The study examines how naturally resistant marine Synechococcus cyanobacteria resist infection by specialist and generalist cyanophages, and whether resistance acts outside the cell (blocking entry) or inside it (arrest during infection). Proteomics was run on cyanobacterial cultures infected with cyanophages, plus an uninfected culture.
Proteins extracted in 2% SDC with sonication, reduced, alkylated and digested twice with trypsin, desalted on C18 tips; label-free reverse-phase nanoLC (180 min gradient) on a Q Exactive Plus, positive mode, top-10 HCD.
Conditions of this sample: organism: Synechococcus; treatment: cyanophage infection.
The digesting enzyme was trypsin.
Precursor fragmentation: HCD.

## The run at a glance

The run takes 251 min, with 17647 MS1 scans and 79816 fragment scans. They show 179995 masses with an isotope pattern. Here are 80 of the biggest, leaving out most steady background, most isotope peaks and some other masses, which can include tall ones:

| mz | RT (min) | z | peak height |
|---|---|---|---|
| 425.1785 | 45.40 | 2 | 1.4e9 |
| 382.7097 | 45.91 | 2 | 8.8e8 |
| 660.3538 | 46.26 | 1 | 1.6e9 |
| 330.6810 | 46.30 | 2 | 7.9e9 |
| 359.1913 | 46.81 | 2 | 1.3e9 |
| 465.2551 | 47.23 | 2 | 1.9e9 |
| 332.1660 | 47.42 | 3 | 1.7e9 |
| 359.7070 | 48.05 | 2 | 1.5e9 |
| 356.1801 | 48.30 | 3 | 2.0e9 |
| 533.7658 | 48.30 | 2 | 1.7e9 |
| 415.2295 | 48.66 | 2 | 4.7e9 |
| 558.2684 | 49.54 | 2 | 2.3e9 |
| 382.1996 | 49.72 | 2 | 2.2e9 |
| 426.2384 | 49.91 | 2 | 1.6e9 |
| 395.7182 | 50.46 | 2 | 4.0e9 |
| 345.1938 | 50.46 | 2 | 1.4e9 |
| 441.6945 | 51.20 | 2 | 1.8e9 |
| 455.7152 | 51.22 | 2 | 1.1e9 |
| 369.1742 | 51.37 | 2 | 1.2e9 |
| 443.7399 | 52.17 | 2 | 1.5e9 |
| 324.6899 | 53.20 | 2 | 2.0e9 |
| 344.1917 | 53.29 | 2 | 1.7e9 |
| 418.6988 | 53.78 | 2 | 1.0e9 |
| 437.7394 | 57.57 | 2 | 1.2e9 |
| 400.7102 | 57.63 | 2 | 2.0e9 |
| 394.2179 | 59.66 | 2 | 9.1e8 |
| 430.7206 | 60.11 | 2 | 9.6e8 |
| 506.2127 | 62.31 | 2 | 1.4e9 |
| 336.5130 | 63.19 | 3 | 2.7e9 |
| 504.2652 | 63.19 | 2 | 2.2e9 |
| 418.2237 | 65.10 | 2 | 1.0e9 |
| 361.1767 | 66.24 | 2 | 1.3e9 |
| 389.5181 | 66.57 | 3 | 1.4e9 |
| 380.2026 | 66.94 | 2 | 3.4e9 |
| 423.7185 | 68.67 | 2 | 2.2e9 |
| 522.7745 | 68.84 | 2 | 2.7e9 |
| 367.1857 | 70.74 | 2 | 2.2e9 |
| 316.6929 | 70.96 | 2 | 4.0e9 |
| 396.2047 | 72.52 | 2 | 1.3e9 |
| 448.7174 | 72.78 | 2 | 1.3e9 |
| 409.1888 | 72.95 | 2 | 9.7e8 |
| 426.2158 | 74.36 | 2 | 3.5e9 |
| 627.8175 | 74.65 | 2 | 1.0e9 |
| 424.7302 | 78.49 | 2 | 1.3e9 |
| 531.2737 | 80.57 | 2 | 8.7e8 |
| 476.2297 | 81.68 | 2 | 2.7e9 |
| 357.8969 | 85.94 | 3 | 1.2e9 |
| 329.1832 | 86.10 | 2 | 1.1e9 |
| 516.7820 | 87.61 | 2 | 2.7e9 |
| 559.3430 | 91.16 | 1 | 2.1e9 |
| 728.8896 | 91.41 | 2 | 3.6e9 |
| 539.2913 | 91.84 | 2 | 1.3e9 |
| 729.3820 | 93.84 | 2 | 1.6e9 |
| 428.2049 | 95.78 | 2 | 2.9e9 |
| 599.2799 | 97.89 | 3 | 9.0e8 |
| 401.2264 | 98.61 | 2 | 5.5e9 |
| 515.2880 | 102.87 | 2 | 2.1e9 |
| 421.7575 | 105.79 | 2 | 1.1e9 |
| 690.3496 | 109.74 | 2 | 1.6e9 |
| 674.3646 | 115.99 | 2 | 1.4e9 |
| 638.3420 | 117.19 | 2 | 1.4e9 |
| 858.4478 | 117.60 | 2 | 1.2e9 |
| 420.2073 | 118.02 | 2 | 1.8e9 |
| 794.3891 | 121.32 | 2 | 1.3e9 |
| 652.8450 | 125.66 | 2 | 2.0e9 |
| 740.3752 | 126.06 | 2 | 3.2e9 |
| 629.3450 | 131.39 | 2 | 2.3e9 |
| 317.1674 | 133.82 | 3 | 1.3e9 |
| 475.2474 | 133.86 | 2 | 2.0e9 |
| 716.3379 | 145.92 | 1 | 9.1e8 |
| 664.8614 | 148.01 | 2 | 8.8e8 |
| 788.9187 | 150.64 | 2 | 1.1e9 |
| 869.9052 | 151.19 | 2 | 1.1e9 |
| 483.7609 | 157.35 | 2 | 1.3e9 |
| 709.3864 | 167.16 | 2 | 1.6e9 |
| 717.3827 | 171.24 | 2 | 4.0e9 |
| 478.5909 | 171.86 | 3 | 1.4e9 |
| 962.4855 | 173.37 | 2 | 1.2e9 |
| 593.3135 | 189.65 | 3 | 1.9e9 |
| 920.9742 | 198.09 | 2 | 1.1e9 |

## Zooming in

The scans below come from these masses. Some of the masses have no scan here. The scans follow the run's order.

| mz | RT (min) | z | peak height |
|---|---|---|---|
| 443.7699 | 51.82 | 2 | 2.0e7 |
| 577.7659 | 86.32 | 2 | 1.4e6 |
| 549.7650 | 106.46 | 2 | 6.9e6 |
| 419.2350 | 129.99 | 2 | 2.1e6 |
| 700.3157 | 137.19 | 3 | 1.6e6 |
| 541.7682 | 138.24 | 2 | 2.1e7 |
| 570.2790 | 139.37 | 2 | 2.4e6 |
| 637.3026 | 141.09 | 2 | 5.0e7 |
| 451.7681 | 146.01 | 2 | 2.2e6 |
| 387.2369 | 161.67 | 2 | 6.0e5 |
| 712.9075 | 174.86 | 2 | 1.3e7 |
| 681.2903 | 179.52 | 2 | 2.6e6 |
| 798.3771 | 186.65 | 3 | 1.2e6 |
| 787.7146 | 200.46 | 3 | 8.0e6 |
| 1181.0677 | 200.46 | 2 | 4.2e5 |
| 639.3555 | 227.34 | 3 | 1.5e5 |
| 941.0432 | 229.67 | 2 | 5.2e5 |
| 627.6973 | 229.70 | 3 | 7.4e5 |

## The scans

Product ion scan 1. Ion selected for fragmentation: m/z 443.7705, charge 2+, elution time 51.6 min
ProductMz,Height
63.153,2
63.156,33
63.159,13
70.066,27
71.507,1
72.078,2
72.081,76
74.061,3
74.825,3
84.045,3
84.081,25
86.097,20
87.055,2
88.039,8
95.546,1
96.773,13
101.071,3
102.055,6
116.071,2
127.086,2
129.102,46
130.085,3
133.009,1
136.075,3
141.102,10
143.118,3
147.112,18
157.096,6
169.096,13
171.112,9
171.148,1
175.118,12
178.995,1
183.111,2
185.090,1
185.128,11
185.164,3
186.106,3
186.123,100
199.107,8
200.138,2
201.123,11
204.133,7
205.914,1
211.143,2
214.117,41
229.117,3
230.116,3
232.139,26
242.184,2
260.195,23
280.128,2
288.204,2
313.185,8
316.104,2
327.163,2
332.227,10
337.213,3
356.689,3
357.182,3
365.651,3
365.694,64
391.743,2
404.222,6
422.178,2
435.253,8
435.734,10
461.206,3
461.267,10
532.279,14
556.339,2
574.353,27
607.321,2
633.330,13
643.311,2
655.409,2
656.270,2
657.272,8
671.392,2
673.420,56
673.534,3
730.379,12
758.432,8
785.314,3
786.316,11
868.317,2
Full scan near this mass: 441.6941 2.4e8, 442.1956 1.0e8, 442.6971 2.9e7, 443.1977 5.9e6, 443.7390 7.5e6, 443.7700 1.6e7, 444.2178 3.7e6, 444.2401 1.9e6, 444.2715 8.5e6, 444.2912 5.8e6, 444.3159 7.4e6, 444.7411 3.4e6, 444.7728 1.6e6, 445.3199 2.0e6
Putative IDs:
- NVVLEK(cam)K [leaning]
Ion assignments: 186.123 [a(2)], 72.081 [imm V], 673.420 [y(5)], 129.102 [y(1)-H2O], 214.117 [b(2)], 574.353 [y(4)], 84.081 [imm K-NH3], 86.097 [imm L/I], 147.112 [y(1)], 332.227 [y(2)], 461.267 [y(3)], 313.185 [b(3)], 435.253 [prec-NH3++], 102.055 [imm E], 84.045 [imm E-H2O], 130.085 [y(1)-NH3], 337.213 [y(5)++], 655.409 [y(5)-H2O], 556.339 [y(4)-H2O], 87.055 [a(1)]

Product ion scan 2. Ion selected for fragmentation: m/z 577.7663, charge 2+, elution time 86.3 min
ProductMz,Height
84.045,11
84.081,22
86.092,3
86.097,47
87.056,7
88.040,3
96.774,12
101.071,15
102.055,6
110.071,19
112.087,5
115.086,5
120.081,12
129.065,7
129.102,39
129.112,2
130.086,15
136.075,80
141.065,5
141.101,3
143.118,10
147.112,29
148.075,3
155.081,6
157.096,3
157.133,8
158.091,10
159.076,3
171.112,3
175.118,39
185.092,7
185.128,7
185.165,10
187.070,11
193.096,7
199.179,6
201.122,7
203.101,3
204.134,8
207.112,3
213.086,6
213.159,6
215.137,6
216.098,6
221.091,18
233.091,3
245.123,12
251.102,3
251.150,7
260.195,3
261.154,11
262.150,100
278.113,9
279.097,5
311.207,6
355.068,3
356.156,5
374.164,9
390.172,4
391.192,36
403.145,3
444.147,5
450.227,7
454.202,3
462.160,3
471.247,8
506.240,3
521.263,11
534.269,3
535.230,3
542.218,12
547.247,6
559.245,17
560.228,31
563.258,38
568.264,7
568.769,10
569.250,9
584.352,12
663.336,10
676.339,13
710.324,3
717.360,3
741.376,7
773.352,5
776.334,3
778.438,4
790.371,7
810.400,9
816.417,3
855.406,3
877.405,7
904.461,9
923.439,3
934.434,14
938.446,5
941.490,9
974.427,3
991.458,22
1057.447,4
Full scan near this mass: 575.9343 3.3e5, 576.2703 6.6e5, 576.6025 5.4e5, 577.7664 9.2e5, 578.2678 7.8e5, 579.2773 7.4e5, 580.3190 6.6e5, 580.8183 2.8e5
Putative IDs:
- YGGSNLGNMGGK [confident]
Ion assignments: 136.075 [imm Y], 86.097 [imm L/I], 129.102 [y(1)-H2O], 563.258 [y(6)], 147.112 [y(1)], 84.081 [imm K-NH3], 991.458 [y(11)], 221.091 [b(2)], 130.086 [y(1)-NH3], 934.434 [y(10)], 676.339 [y(7)], 261.154 [y(3)], 569.250 [prec-NH3++], 278.113 [b(3)], 204.134 [y(2)], 87.056 [imm N], 193.096 [a(2)], 773.352 [y(8)-NH3], 974.427 [y(11)-NH3], 462.160 [b(5)-NH3], 506.240 [y(5)]

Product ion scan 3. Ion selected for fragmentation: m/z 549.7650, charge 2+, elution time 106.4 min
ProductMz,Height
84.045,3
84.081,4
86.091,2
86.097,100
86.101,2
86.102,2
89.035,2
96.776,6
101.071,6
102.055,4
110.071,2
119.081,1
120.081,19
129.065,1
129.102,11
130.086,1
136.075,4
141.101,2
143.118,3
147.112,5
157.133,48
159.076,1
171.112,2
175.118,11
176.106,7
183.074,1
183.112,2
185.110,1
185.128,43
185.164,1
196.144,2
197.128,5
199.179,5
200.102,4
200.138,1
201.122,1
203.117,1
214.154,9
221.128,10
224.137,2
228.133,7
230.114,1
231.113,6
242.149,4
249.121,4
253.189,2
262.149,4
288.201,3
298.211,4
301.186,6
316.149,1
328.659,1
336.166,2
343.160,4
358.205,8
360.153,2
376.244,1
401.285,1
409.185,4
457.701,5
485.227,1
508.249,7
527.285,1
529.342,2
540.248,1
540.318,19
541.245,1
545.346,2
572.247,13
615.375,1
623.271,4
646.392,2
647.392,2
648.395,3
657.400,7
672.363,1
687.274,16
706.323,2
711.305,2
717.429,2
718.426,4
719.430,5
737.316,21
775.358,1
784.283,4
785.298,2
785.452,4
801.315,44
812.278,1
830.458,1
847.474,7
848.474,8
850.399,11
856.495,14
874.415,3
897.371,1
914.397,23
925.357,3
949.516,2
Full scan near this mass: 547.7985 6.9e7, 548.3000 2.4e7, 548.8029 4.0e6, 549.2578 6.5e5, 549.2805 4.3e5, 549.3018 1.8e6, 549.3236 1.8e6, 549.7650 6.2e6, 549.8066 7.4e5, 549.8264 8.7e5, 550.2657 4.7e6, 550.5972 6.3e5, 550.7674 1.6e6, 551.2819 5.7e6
Putative IDs:
- ALINDYM(ox)SR [confident]
Ion assignments: 86.097 [imm L/I], 157.133 [a(2)], 801.315 [y(6)], 185.128 [b(2)], 914.397 [y(7)], 737.316 [y(6)-CH4SO], 687.274 [y(5)], 572.247 [y(4)], 850.399 [y(7)-CH4SO], 175.118 [y(1)], 228.133 [int. IN], 508.249 [y(4)-CH4SO], 457.701 [y(7)++], 784.283 [y(6)-NH3], 262.149 [y(2)], 409.185 [y(3)], 623.271 [y(5)-CH4SO], 343.160 [int. IND], 298.211 [b(3)], 136.075 [imm Y], 897.371 [y(7)-NH3], 200.138 [int. IN-CO], 541.245 [prec-NH3++], 527.285 [b(5)]

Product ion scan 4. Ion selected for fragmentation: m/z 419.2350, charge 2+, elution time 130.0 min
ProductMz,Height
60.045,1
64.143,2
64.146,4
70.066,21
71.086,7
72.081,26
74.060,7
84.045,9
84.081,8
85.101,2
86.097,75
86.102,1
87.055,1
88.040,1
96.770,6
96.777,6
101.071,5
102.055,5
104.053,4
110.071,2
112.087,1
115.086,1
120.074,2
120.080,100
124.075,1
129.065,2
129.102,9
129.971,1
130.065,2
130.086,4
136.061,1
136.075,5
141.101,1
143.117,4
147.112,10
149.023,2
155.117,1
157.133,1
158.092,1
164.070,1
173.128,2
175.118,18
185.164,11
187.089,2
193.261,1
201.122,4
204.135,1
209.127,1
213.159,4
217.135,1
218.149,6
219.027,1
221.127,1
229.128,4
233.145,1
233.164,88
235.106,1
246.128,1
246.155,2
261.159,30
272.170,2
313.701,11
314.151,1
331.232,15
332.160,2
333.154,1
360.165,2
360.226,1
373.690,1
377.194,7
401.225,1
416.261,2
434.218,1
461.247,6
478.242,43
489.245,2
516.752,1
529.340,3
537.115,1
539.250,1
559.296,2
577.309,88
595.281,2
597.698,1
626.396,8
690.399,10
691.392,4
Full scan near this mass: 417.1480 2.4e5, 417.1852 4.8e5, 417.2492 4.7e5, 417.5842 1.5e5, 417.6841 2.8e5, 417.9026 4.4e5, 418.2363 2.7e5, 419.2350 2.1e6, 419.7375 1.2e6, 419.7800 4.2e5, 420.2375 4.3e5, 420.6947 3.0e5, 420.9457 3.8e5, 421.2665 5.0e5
Putative IDs:
- FLVTMAR [confident]
Ion assignments: 120.080 [imm F], 233.164 [a(2)], 577.309 [y(5)], 86.097 [imm L/I], 478.242 [y(4)], 261.159 [b(2)], 72.081 [imm V], 175.118 [y(1)], 185.164 [int. LV-CO], 690.399 [y(6)], 377.194 [y(3)], 74.060 [imm T], 104.053 [imm M], 229.128 [y(2)-NH3], 201.122 [int. VT], 213.159 [int. LV], 559.296 [y(5)-H2O], 246.155 [y(2)], 173.128 [int. VT-CO], 360.165 [y(3)-NH3], 332.160 [int. VTM], 360.226 [b(3)], 112.087 [imm R-NH3], 158.092 [y(1)-NH3], 314.151 [int. VTM-H2O]

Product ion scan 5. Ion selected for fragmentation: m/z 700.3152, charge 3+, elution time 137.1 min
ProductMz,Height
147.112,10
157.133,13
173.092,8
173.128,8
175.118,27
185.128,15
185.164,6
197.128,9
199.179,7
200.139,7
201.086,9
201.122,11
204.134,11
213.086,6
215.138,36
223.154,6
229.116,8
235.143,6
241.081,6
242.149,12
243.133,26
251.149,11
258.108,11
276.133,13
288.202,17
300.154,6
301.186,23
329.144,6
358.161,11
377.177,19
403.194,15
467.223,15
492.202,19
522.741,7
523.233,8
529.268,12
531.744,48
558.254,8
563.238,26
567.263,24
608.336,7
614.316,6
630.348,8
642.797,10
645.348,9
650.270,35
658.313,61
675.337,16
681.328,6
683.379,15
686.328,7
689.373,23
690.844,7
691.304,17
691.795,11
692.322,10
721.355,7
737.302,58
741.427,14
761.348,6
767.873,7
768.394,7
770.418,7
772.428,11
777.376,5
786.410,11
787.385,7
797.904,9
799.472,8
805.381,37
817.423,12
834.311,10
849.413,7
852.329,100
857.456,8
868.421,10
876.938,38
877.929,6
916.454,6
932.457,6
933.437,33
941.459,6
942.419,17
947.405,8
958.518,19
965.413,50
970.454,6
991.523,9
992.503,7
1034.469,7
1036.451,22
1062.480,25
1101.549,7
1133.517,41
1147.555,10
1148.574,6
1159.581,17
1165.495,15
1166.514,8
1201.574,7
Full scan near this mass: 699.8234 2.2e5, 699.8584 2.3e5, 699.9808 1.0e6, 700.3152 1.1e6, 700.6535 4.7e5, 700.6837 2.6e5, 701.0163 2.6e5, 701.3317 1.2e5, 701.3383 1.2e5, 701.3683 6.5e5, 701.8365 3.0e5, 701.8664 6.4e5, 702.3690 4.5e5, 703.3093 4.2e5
Putative IDs:
- RVGSEEFQEALDSSADSDR isolated at M+1 [confident]
Ion assignments: 852.329 [y(8)], 658.313 [b(6)], 737.302 [y(7)], 965.413 [y(9)], 531.744 [b(9)++], 1133.517 [b(10)], 805.381 [b(7)], 650.270 [y(6)], 933.437 [b(8)], 175.118 [y(1)], 563.238 [y(5)], 1062.480 [b(9)], 567.263 [b(10)++], 1036.451 [y(10)], 377.177 [y(3)], 492.202 [y(4)], 1165.495 [y(11)], 467.223 [b(8)++], 185.128 [int. AL], 403.194 [b(7)++], 157.133 [int. AL-CO], 276.133 [int. FQ], 529.268 [b(5)], 201.122 [int. LD-CO], 258.108 [int. QE], 834.311 [y(8)-H2O], 201.086 [int. EA], 229.116 [int. LD], 523.233 [b(9)-NH3++], 558.254 [b(10)-H2O++], 947.405 [y(9)-H2O], 173.092 [int. EA-CO], 522.741 [b(9)-H2O++], 300.154 [int. ALD], 329.144 [int. QEA]

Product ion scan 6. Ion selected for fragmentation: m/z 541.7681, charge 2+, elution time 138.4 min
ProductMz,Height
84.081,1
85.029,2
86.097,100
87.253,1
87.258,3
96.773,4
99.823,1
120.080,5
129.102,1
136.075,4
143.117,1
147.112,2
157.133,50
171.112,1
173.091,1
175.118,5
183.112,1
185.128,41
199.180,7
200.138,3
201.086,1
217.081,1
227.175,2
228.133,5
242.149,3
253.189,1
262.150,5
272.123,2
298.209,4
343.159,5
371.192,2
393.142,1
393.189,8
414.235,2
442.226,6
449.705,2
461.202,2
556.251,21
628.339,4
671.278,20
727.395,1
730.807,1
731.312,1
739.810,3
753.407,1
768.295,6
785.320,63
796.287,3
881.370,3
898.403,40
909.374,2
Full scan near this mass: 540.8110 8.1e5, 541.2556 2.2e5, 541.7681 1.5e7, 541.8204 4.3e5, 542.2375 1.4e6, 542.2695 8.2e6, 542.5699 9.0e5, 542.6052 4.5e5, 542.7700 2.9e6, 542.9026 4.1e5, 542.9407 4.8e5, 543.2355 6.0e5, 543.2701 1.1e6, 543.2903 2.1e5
Against scan 3, the neutral mass is about 15.99 Da lighter. The peaks in common include scan 3's b(2), b(3), y(1) and y(2). Moved by the same mass: that scan's y(3) to 393.189, y(4) to 556.251, y(5) to 671.278, y(6) to 785.320, y(7) to 898.403.
Putative IDs:
- ALINDYMSR [confident]
Ion assignments: 86.097 [imm L/I], 785.320 [y(6)], 157.133 [a(2)], 185.128 [b(2)], 898.403 [y(7)], 556.251 [y(4)], 671.278 [y(5)], 393.189 [y(3)], 199.180 [int. LI-CO], 768.295 [y(6)-NH3], 228.133 [int. IN], 343.159 [int. IND], 175.118 [y(1)], 262.150 [y(2)], 136.075 [imm Y], 298.209 [b(3)], 881.370 [y(7)-NH3], 200.138 [int. IN-CO], 449.705 [y(7)++], 227.175 [int. LI]

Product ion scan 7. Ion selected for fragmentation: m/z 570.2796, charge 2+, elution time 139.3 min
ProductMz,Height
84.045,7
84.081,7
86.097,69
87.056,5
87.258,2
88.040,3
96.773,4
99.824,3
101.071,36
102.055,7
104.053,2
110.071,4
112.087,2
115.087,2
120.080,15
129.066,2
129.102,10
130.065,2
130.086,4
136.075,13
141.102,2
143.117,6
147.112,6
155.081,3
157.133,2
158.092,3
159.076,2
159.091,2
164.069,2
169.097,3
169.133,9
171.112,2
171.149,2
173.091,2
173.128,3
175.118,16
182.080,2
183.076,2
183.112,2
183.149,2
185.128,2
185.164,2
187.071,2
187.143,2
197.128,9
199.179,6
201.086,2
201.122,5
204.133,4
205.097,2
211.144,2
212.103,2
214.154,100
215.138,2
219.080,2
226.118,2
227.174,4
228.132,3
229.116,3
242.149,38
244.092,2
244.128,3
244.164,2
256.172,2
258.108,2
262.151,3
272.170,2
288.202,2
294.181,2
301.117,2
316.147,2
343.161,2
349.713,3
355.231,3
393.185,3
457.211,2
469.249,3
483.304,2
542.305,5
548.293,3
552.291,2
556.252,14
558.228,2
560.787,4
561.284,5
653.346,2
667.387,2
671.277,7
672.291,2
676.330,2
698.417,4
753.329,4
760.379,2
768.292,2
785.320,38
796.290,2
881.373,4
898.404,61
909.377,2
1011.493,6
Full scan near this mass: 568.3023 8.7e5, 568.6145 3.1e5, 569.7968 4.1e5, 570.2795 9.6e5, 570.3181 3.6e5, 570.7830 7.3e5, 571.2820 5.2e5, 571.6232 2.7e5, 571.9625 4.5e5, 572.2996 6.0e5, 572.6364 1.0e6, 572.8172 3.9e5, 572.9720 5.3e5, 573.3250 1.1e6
Against scan 6, this peptide measures about 57.02 Da heavier. Recurring here: that scan's y(1), y(2), y(3), y(4), y(5), y(6) and y(7). Shifted by that mass: that scan's b(2) to 242.149, b(3) to 355.231.
Putative IDs:
- (cam)-ALINDYMSR [fairly confident]
Ion assignments: 214.154 [a(2)], 86.097 [imm L/I], 898.404 [y(7)], 242.149 [b(2)], 785.320 [y(6)], 101.071 [a(1)], 175.118 [y(1)], 556.252 [y(4)], 136.075 [imm Y], 671.277 [y(5)], 199.179 [int. LI-CO], 1011.493 [y(8)], 87.056 [imm N], 227.174 [int. LI], 881.373 [y(7)-NH3], 228.132 [int. IN], 393.185 [y(3)], 262.151 [y(2)], 158.092 [y(1)-NH3], 355.231 [b(3)], 88.040 [imm D], 112.087 [imm R-NH3], 768.292 [y(6)-NH3], 129.066 [b(1)], 104.053 [imm M], 343.161 [int. IND], 219.080 [int. MS]

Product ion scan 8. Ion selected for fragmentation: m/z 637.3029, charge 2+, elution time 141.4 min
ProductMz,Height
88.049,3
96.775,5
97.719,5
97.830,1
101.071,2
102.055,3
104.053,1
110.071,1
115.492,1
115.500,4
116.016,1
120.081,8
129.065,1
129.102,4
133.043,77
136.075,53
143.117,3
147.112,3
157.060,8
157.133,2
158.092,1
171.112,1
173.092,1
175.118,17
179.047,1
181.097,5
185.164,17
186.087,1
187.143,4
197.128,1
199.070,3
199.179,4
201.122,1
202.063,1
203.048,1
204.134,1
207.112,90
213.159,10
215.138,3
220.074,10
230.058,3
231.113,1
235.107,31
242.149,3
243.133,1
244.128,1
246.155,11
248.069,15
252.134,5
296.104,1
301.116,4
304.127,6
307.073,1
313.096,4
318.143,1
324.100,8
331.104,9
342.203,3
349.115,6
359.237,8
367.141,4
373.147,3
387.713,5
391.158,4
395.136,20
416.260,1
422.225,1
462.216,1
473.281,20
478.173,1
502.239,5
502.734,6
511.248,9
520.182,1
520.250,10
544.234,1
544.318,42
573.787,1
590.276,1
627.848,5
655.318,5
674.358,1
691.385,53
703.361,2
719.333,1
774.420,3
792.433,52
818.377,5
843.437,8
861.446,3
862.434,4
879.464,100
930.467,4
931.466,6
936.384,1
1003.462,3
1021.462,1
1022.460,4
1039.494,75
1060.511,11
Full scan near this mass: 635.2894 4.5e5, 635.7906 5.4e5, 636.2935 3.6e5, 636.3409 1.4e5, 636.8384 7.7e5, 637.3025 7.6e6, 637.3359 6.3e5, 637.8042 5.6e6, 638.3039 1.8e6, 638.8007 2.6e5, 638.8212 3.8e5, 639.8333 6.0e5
Putative IDs:
- AYC(cam)STFANLAR [confident]
Ion assignments: 879.464 [y(8)], 207.112 [a(2)], 133.043 [imm C(cam)], 1039.494 [y(9)], 136.075 [imm Y], 691.385 [y(6)], 792.433 [y(7)], 544.318 [y(5)], 235.107 [b(2)], 395.136 [b(3)], 473.281 [y(4)], 175.118 [y(1)], 248.069 [int. C(cam)S], 246.155 [y(2)], 520.250 [y(9)++], 220.074 [int. C(cam)S-CO], 511.248 [y(9)-H2O++], 331.104 [int. C(cam)ST-H2O], 120.081 [imm F], 359.237 [y(3)], 324.100 [int. YC(cam)], 349.115 [int. C(cam)ST], 387.713 [y(7)-H2O++], 367.141 [a(3)], 1022.460 [y(9)-NH3], 862.434 [y(8)-NH3], 230.058 [int. C(cam)S-H2O], 861.446 [y(8)-H2O], 774.420 [y(7)-H2O], 158.092 [y(1)-NH3], 674.358 [y(6)-NH3], 186.087 [int. AN], 296.104 [int. YC(cam)-CO]

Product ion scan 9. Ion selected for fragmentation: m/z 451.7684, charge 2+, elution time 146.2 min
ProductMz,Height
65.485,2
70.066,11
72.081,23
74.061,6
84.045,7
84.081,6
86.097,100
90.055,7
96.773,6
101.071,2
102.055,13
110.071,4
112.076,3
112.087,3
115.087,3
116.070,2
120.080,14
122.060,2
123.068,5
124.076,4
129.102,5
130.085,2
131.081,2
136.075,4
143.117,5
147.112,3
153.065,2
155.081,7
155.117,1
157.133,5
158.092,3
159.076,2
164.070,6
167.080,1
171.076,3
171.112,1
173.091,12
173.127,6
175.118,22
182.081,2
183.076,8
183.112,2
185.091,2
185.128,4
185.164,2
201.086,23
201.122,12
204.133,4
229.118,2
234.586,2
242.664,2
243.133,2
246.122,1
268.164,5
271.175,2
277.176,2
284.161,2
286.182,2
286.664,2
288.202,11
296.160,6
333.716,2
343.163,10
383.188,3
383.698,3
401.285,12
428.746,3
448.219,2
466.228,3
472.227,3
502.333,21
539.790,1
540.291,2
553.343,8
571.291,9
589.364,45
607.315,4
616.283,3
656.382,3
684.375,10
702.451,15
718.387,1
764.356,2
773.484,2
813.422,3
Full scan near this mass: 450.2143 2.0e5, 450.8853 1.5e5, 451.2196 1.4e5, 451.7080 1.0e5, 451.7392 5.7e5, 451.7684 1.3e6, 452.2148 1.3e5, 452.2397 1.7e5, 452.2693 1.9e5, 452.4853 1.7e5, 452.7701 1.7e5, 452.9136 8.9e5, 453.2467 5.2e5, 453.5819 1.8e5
Putative IDs:
- EALSTLLR [confident]
Ion assignments: 86.097 [imm L/I], 589.364 [y(5)], 201.086 [b(2)], 175.118 [y(1)], 502.333 [y(4)], 702.451 [y(6)], 102.055 [a(1)], 173.091 [a(2)], 201.122 [int. LS], 401.285 [y(3)], 288.202 [y(2)], 183.076 [b(2)-H2O], 84.045 [imm E-H2O], 74.061 [imm T], 296.160 [b(3)-H2O], 173.127 [int. LS-CO], 157.133 [int. AL-CO], 185.128 [int. AL], 383.188 [b(4)-H2O], 158.092 [y(1)-NH3], 112.087 [imm R-NH3], 271.175 [y(2)-NH3], 183.112 [int. LS-H2O], 286.182 [y(5)-H2O++], 242.664 [y(4)-H2O++], 773.484 [y(7)]

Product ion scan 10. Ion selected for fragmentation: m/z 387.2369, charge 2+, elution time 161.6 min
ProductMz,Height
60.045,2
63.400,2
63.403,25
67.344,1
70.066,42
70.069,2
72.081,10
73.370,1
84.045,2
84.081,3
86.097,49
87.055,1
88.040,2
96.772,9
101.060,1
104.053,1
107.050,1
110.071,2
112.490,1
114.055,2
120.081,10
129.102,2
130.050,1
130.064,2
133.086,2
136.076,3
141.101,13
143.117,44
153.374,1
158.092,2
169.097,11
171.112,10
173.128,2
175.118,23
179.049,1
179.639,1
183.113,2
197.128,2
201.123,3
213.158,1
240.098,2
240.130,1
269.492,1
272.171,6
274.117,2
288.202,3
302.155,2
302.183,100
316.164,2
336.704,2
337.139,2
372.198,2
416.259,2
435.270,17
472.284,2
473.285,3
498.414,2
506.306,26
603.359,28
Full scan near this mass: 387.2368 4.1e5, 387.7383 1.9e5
Putative IDs:
- GLPAFLR [confident]
Ion assignments: 302.183 [y(5)++], 86.097 [imm L/I], 143.117 [a(2)], 70.066 [imm P], 603.359 [y(5)], 506.306 [y(4)], 175.118 [y(1)], 435.270 [y(3)], 141.101 [int. PA-CO], 169.097 [int. PA], 120.081 [imm F], 171.112 [b(2)], 288.202 [y(2)], 316.164 [int. PAF], 158.092 [y(1)-NH3]

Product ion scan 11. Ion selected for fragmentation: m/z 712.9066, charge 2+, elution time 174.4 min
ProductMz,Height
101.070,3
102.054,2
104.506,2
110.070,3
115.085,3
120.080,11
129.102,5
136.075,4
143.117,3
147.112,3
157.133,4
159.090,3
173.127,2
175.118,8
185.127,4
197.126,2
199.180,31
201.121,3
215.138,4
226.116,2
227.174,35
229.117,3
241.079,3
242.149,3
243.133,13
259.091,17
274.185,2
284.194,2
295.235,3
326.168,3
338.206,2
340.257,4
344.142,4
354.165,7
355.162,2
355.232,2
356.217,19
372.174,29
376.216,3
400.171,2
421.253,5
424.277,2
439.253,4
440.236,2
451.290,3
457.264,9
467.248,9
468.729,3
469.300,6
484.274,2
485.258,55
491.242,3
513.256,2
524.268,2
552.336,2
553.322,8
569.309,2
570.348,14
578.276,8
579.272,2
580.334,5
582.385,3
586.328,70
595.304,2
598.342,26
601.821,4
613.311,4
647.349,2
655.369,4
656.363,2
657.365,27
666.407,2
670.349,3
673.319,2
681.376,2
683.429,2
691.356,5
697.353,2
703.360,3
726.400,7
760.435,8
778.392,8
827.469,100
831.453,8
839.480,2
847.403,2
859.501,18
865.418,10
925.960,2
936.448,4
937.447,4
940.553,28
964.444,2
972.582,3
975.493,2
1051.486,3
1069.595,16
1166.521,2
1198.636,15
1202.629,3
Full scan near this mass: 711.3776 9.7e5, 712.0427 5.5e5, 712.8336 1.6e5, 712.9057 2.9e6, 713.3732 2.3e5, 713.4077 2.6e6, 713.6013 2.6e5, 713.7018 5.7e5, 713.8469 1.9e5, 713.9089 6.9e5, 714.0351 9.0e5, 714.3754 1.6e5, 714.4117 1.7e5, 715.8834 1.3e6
Putative IDs:
- LLEEILGAPAGSVR [confident]
Ion assignments: 827.469 [y(9)], 586.328 [y(6)], 485.258 [b(4)], 227.174 [b(2)], 199.180 [a(2)], 372.174 [int. LEE], 940.553 [y(10)], 657.365 [y(7)], 598.342 [b(5)], 356.217 [b(3)], 259.091 [int. EE], 1069.595 [y(11)], 1198.636 [y(12)], 570.348 [a(5)], 243.133 [int. LE], 457.264 [a(4)], 467.248 [b(4)-H2O], 175.118 [y(1)], 354.165 [int. LEE-H2O], 580.334 [b(5)-H2O], 215.138 [int. LE-CO], 242.149 [int. LGA], 241.079 [int. EE-H2O], 338.206 [b(3)-H2O], 226.116 [int. GAP], 274.185 [y(2)], 656.363 [y(13)++], 284.194 [int. ILG], 102.054 [imm E], 697.353 [y(8)-NH3], 355.232 [int. ILGA], 839.480 [b(8)]

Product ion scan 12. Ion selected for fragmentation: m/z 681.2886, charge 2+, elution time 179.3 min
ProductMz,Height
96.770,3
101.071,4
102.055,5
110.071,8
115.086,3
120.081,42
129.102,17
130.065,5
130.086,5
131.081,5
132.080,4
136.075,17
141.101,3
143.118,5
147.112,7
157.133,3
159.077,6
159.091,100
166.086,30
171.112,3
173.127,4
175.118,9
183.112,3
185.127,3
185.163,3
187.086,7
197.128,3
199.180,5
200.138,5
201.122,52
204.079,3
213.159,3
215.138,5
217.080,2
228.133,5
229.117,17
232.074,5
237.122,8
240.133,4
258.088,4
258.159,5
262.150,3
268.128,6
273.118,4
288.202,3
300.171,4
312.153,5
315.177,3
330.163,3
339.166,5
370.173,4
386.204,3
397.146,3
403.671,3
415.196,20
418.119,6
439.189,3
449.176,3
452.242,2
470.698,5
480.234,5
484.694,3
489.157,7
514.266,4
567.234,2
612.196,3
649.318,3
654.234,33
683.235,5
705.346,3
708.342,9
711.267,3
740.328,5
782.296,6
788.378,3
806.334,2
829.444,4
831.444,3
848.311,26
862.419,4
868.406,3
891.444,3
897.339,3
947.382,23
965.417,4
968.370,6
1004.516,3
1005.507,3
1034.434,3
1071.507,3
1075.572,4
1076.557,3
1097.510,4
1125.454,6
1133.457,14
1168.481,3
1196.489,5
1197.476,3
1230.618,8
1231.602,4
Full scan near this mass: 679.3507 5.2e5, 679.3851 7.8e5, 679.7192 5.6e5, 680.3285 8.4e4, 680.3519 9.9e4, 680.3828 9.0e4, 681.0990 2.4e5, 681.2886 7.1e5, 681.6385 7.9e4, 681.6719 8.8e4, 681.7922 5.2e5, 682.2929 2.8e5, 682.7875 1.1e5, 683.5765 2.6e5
Putative IDs:
- DLWVGHPC(cam)C(cam)AF [confident]
Ion assignments: 159.091 [imm W], 201.122 [a(2)], 120.081 [imm F], 654.234 [y(5)], 166.086 [y(1)], 848.311 [y(7)], 947.382 [y(8)], 415.196 [b(3)], 229.117 [b(2)], 1133.457 [y(9)], 708.342 [b(6)], 110.071 [imm H], 237.122 [y(2)], 489.157 [int. PC(cam)C(cam)A], 418.119 [int. PC(cam)C(cam)], 1125.454 [b(9)], 480.234 [int. WVGH], 1196.489 [b(10)], 232.074 [int. C(cam)A], 300.171 [int. LW], 258.088 [int. PC(cam)], 514.266 [b(4)], 965.417 [b(8)], 204.079 [int. C(cam)A-CO], 567.234 [y(9)++]

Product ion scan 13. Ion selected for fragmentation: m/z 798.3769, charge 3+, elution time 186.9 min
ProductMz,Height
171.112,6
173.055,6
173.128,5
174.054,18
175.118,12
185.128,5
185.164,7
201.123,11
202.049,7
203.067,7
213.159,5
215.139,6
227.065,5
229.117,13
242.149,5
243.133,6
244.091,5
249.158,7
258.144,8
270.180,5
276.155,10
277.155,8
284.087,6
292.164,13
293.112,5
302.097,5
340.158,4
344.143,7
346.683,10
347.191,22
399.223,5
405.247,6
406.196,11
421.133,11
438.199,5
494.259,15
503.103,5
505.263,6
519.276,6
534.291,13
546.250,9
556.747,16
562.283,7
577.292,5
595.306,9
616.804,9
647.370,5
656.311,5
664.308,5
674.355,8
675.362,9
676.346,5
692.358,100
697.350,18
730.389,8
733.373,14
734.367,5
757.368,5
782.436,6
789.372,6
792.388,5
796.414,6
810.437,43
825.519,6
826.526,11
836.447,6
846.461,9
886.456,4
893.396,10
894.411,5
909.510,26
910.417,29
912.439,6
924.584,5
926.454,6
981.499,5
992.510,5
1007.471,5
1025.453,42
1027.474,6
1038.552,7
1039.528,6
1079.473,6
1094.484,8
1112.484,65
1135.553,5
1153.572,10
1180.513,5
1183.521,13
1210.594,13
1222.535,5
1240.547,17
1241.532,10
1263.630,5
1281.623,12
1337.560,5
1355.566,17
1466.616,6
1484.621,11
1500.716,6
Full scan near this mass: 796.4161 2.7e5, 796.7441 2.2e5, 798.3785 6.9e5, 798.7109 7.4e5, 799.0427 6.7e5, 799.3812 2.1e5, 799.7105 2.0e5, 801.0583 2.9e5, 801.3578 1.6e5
Putative IDs:
- YKIEYIVEDGASDW(diox)PTFAEK [fairly confident]
Ion assignments: 692.358 [y(6)], 1112.484 [y(9)], 810.437 [b(6)], 1025.453 [y(8)], 909.510 [b(7)], 347.191 [y(3)], 697.350 [b(5)], 1355.566 [y(12)], 1240.547 [y(11)], 556.747 [y(9)++], 494.259 [y(4)], 1210.594 [b(10)], 292.164 [b(2)], 534.291 [b(4)], 1183.521 [y(10)], 229.117 [int. VE], 1281.623 [b(11)], 1484.621 [y(13)], 406.196 [int. IEY], 201.123 [int. VE-CO], 421.133 [int. SDW(diox)], 346.683 [y(6)++], 1153.572 [b(9)], 276.155 [y(2)], 893.396 [y(7)-NH3], 595.306 [y(5)], 546.250 [int. PTFAE], 1094.484 [y(9)-H2O], 277.155 [int. YI], 258.144 [y(2)-H2O], 674.355 [y(6)-H2O], 203.067 [int. SD], 249.158 [int. YI-CO], 344.143 [int. VED], 185.164 [int. IV-CO], 1038.552 [b(8)], 405.247 [b(3)], 173.055 [int. DG], 519.276 [int. IEYI], 782.436 [a(6)], 243.133 [int. IE], 215.139 [int. IE-CO], 505.263 [int. EYIV], 284.087 [int. EDG-H2O], 244.091 [int. DGA], 1337.560 [y(12)-H2O], 213.159 [int. IV], 302.097 [int. EDG], 1222.535 [y(11)-H2O], 293.112 [int. EY], 1263.630 [b(11)-H2O], 1135.553 [b(9)-H2O], 577.292 [b(9)++]

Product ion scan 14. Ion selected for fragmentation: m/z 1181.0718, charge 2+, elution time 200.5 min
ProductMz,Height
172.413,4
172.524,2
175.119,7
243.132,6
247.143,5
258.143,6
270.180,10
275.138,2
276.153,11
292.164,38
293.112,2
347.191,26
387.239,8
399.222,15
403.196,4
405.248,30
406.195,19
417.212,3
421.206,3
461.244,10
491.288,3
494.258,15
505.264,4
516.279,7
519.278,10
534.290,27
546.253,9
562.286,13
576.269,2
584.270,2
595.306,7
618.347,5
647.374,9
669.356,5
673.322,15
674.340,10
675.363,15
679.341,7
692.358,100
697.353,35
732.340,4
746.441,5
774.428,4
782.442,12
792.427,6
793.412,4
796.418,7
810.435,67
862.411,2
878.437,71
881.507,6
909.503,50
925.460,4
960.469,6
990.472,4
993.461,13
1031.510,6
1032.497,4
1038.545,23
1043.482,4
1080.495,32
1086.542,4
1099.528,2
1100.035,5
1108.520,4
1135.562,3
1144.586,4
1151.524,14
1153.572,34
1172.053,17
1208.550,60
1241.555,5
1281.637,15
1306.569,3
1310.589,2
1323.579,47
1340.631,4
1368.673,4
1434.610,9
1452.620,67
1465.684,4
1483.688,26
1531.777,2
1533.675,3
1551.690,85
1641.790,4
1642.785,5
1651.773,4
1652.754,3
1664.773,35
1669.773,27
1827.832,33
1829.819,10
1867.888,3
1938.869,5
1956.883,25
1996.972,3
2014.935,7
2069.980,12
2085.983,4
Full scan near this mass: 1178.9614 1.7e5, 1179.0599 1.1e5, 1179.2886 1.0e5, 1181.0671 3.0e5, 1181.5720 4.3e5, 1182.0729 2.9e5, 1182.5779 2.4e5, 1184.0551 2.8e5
Compared with scan 13, the neutral mass is about 31.98 Da lighter. Shared peaks include that scan's b(8), b(9), b(11), y(2), y(3), y(4), y(5) and y(6). Shifted by that mass: scan 13's y(8) to 993.461, y(9) to 1080.495, y(10) to 1151.524, y(11) to 1208.550, y(12) to 1323.579.
Putative IDs:
- YKIEYIVEDGASDWPTFAEK [confident]
Ion assignments: 692.358 [y(6)], 1551.690 [y(14)], 878.437 [y(7)], 1452.620 [y(13)], 810.435 [b(6)], 1208.550 [y(11)], 909.503 [b(7)], 1323.579 [y(12)], 292.164 [b(2)], 697.353 [b(5)], 1664.773 [y(15)], 1153.572 [b(9)], 1827.832 [y(16)], 1080.495 [y(9)], 405.248 [b(3)], 1669.773 [b(14)], 534.290 [b(4)], 347.191 [y(3)], 1483.688 [b(13)], 1956.883 [y(17)], 1038.545 [b(8)], 406.195 [int. IEY], 1172.053 [prec-H2O++], 1281.637 [b(11)], 494.258 [y(4)], 1151.524 [y(10)], 993.461 [y(8)], 782.442 [a(6)], 276.153 [y(2)], 519.278 [int. IEYI], 546.253 [int. PTFAE], 1434.610 [y(13)-H2O], 387.239 [b(3)-H2O], 595.306 [y(5)], 679.341 [b(5)-H2O], 2014.935 [b(17)], 516.279 [b(4)-H2O], 881.507 [a(7)], 258.143 [y(2)-H2O], 792.427 [b(6)-H2O], 243.132 [int. IE], 669.356 [a(5)], 1100.035 [y(19)++ M+1], 1938.869 [y(17)-H2O], 2085.983 [b(18)], 1043.482 [b(18)++], 1368.673 [b(12)], 793.412 [b(6)-NH3], 1465.684 [b(13)-H2O], 505.264 [int. EYIV], 1533.675 [y(14)-H2O], 417.212 [int. PTFA], 1135.562 [b(9)-H2O], 1652.754 [b(14)-NH3], 576.269 [y(10)++], 293.112 [int. EY], 1099.528 [y(19)++], 275.138 [b(2)-NH3]

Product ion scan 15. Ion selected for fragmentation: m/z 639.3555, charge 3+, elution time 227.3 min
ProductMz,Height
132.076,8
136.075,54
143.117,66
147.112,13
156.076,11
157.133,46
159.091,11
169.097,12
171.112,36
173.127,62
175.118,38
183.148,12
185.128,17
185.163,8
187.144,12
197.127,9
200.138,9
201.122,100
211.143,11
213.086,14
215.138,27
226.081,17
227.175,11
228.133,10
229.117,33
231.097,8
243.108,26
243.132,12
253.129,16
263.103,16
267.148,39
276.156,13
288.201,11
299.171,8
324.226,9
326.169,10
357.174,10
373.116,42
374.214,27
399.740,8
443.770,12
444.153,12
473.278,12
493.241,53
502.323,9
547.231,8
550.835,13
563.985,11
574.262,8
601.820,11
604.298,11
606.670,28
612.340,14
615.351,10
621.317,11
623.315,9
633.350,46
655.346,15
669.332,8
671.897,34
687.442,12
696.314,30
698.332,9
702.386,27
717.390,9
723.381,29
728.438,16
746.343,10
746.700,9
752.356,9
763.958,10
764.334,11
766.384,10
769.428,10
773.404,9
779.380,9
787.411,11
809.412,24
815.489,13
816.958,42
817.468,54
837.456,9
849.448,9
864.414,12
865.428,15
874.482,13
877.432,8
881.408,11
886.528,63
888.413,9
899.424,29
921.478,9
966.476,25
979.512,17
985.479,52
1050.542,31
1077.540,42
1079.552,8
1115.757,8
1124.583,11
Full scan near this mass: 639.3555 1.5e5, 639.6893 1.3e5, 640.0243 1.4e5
Putative IDs:
- QNM(ox)ALLETIAQK(cam)ILEK [fairly confident]
Ion assignments: 886.528 [y(7)], 633.350 [prec-H2O+++], 373.116 [b(3)-NH3], 671.897 [y(11)++], 899.424 [b(8)-H2O], 243.108 [b(2)], 226.081 [b(2)-NH3], 728.438 [y(12)++], 815.489 [y(6)], 147.112 [y(1)], 276.156 [y(2)], 550.835 [y(9)++], 687.442 [y(5)], 443.770 [y(7)++], 444.153 [b(4)-NH3], 615.351 [y(10)++], 763.958 [y(13)++], 502.323 [y(4)], 399.740 [y(6)-NH3++], 669.332 [b(6)-H2O], 574.262 [b(5)]

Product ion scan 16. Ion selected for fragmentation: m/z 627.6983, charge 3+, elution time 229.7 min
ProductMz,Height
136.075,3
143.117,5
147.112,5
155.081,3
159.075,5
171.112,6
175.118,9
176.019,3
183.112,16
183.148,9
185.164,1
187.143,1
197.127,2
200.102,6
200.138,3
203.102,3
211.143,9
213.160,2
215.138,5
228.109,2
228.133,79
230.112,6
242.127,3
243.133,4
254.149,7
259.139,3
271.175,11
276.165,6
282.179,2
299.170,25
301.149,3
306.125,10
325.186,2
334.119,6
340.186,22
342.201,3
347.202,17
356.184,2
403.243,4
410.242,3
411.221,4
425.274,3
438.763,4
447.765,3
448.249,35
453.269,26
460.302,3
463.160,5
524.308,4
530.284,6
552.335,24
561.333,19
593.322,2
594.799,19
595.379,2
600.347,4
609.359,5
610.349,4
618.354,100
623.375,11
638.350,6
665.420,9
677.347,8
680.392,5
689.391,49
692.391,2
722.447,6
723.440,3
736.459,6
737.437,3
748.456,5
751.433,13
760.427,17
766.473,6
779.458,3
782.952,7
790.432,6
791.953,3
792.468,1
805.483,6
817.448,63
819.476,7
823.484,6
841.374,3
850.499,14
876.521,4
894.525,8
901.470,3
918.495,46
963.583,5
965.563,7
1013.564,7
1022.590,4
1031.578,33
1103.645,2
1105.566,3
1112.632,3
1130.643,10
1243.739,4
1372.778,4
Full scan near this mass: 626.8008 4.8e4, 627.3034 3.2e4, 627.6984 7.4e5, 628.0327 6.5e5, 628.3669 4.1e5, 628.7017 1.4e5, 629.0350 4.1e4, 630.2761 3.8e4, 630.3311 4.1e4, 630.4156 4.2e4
Putative IDs:
- GAVAPLELVLTGAAGLTATR [confident]
Ion assignments: 618.354 [y(6)], 228.133 [b(3)], 817.448 [y(9)], 689.391 [y(7)], 918.495 [y(10)], 448.249 [y(4)], 1031.578 [y(11)], 453.269 [int. PLEL], 299.170 [b(4)], 552.335 [int. PLELV], 340.186 [int. PLE], 561.333 [y(5)], 760.427 [y(8)], 347.202 [y(3)], 850.499 [b(9)], 751.433 [b(8)], 271.175 [a(4)], 1130.643 [y(12)], 183.148 [int. PL-CO], 665.420 [int. PLELVL], 211.143 [int. PL], 175.118 [y(1)], 1013.564 [y(11)-H2O], 782.952 [y(16)-H2O++], 638.350 [b(7)], 200.102 [int. GAA], 276.165 [y(2)], 230.112 [int. TGA], 171.112 [int. AV], 143.117 [int. AV-CO], 159.075 [int. TG], 963.583 [b(10)], 215.138 [int. LT], 600.347 [y(6)-H2O], 1243.739 [y(13)], 1372.778 [y(14)], 610.349 [a(7)], 243.133 [int. LE], 411.221 [int. APLE], 723.440 [a(8)], 200.138 [a(3)], 791.953 [y(16)++], 901.470 [y(10)-NH3], 342.201 [int. ELV], 301.149 [int. TGAA], 259.139 [y(2)-NH3], 1112.632 [y(12)-H2O], 1103.645 [b(12)-H2O], 197.127 [int. LT-H2O], 282.179 [int. APL], 213.160 [int. LV], 187.143 [int. LT-CO], 185.164 [int. LV-CO]

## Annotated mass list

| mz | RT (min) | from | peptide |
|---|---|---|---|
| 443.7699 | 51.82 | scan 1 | NVVLEK(cam)K (uncertain) |
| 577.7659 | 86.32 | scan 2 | YGGSNLGNMGGK |
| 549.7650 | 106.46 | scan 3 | ALINDYM(ox)SR |
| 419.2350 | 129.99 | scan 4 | FLVTMAR |
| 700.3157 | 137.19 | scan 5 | RVGSEEFQEALDSSADSDR isolated at M+1 |
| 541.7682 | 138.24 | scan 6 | ALINDYMSR |
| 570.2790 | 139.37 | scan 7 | (cam)-ALINDYMSR |
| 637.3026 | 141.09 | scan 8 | AYC(cam)STFANLAR |
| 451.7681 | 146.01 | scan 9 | EALSTLLR |
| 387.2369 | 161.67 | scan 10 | GLPAFLR |
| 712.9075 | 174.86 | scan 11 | LLEEILGAPAGSVR |
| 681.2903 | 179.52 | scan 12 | DLWVGHPC(cam)C(cam)AF |
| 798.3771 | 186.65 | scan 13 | YKIEYIVEDGASDW(diox)PTFAEK |
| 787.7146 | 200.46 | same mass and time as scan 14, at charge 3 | YKIEYIVEDGASDWPTFAEK |
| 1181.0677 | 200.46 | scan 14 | YKIEYIVEDGASDWPTFAEK |
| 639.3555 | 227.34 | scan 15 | QNM(ox)ALLETIAQK(cam)ILEK |
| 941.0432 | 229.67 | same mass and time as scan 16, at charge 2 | GAVAPLELVLTGAAGLTATR |
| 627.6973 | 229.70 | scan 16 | GAVAPLELVLTGAAGLTATR |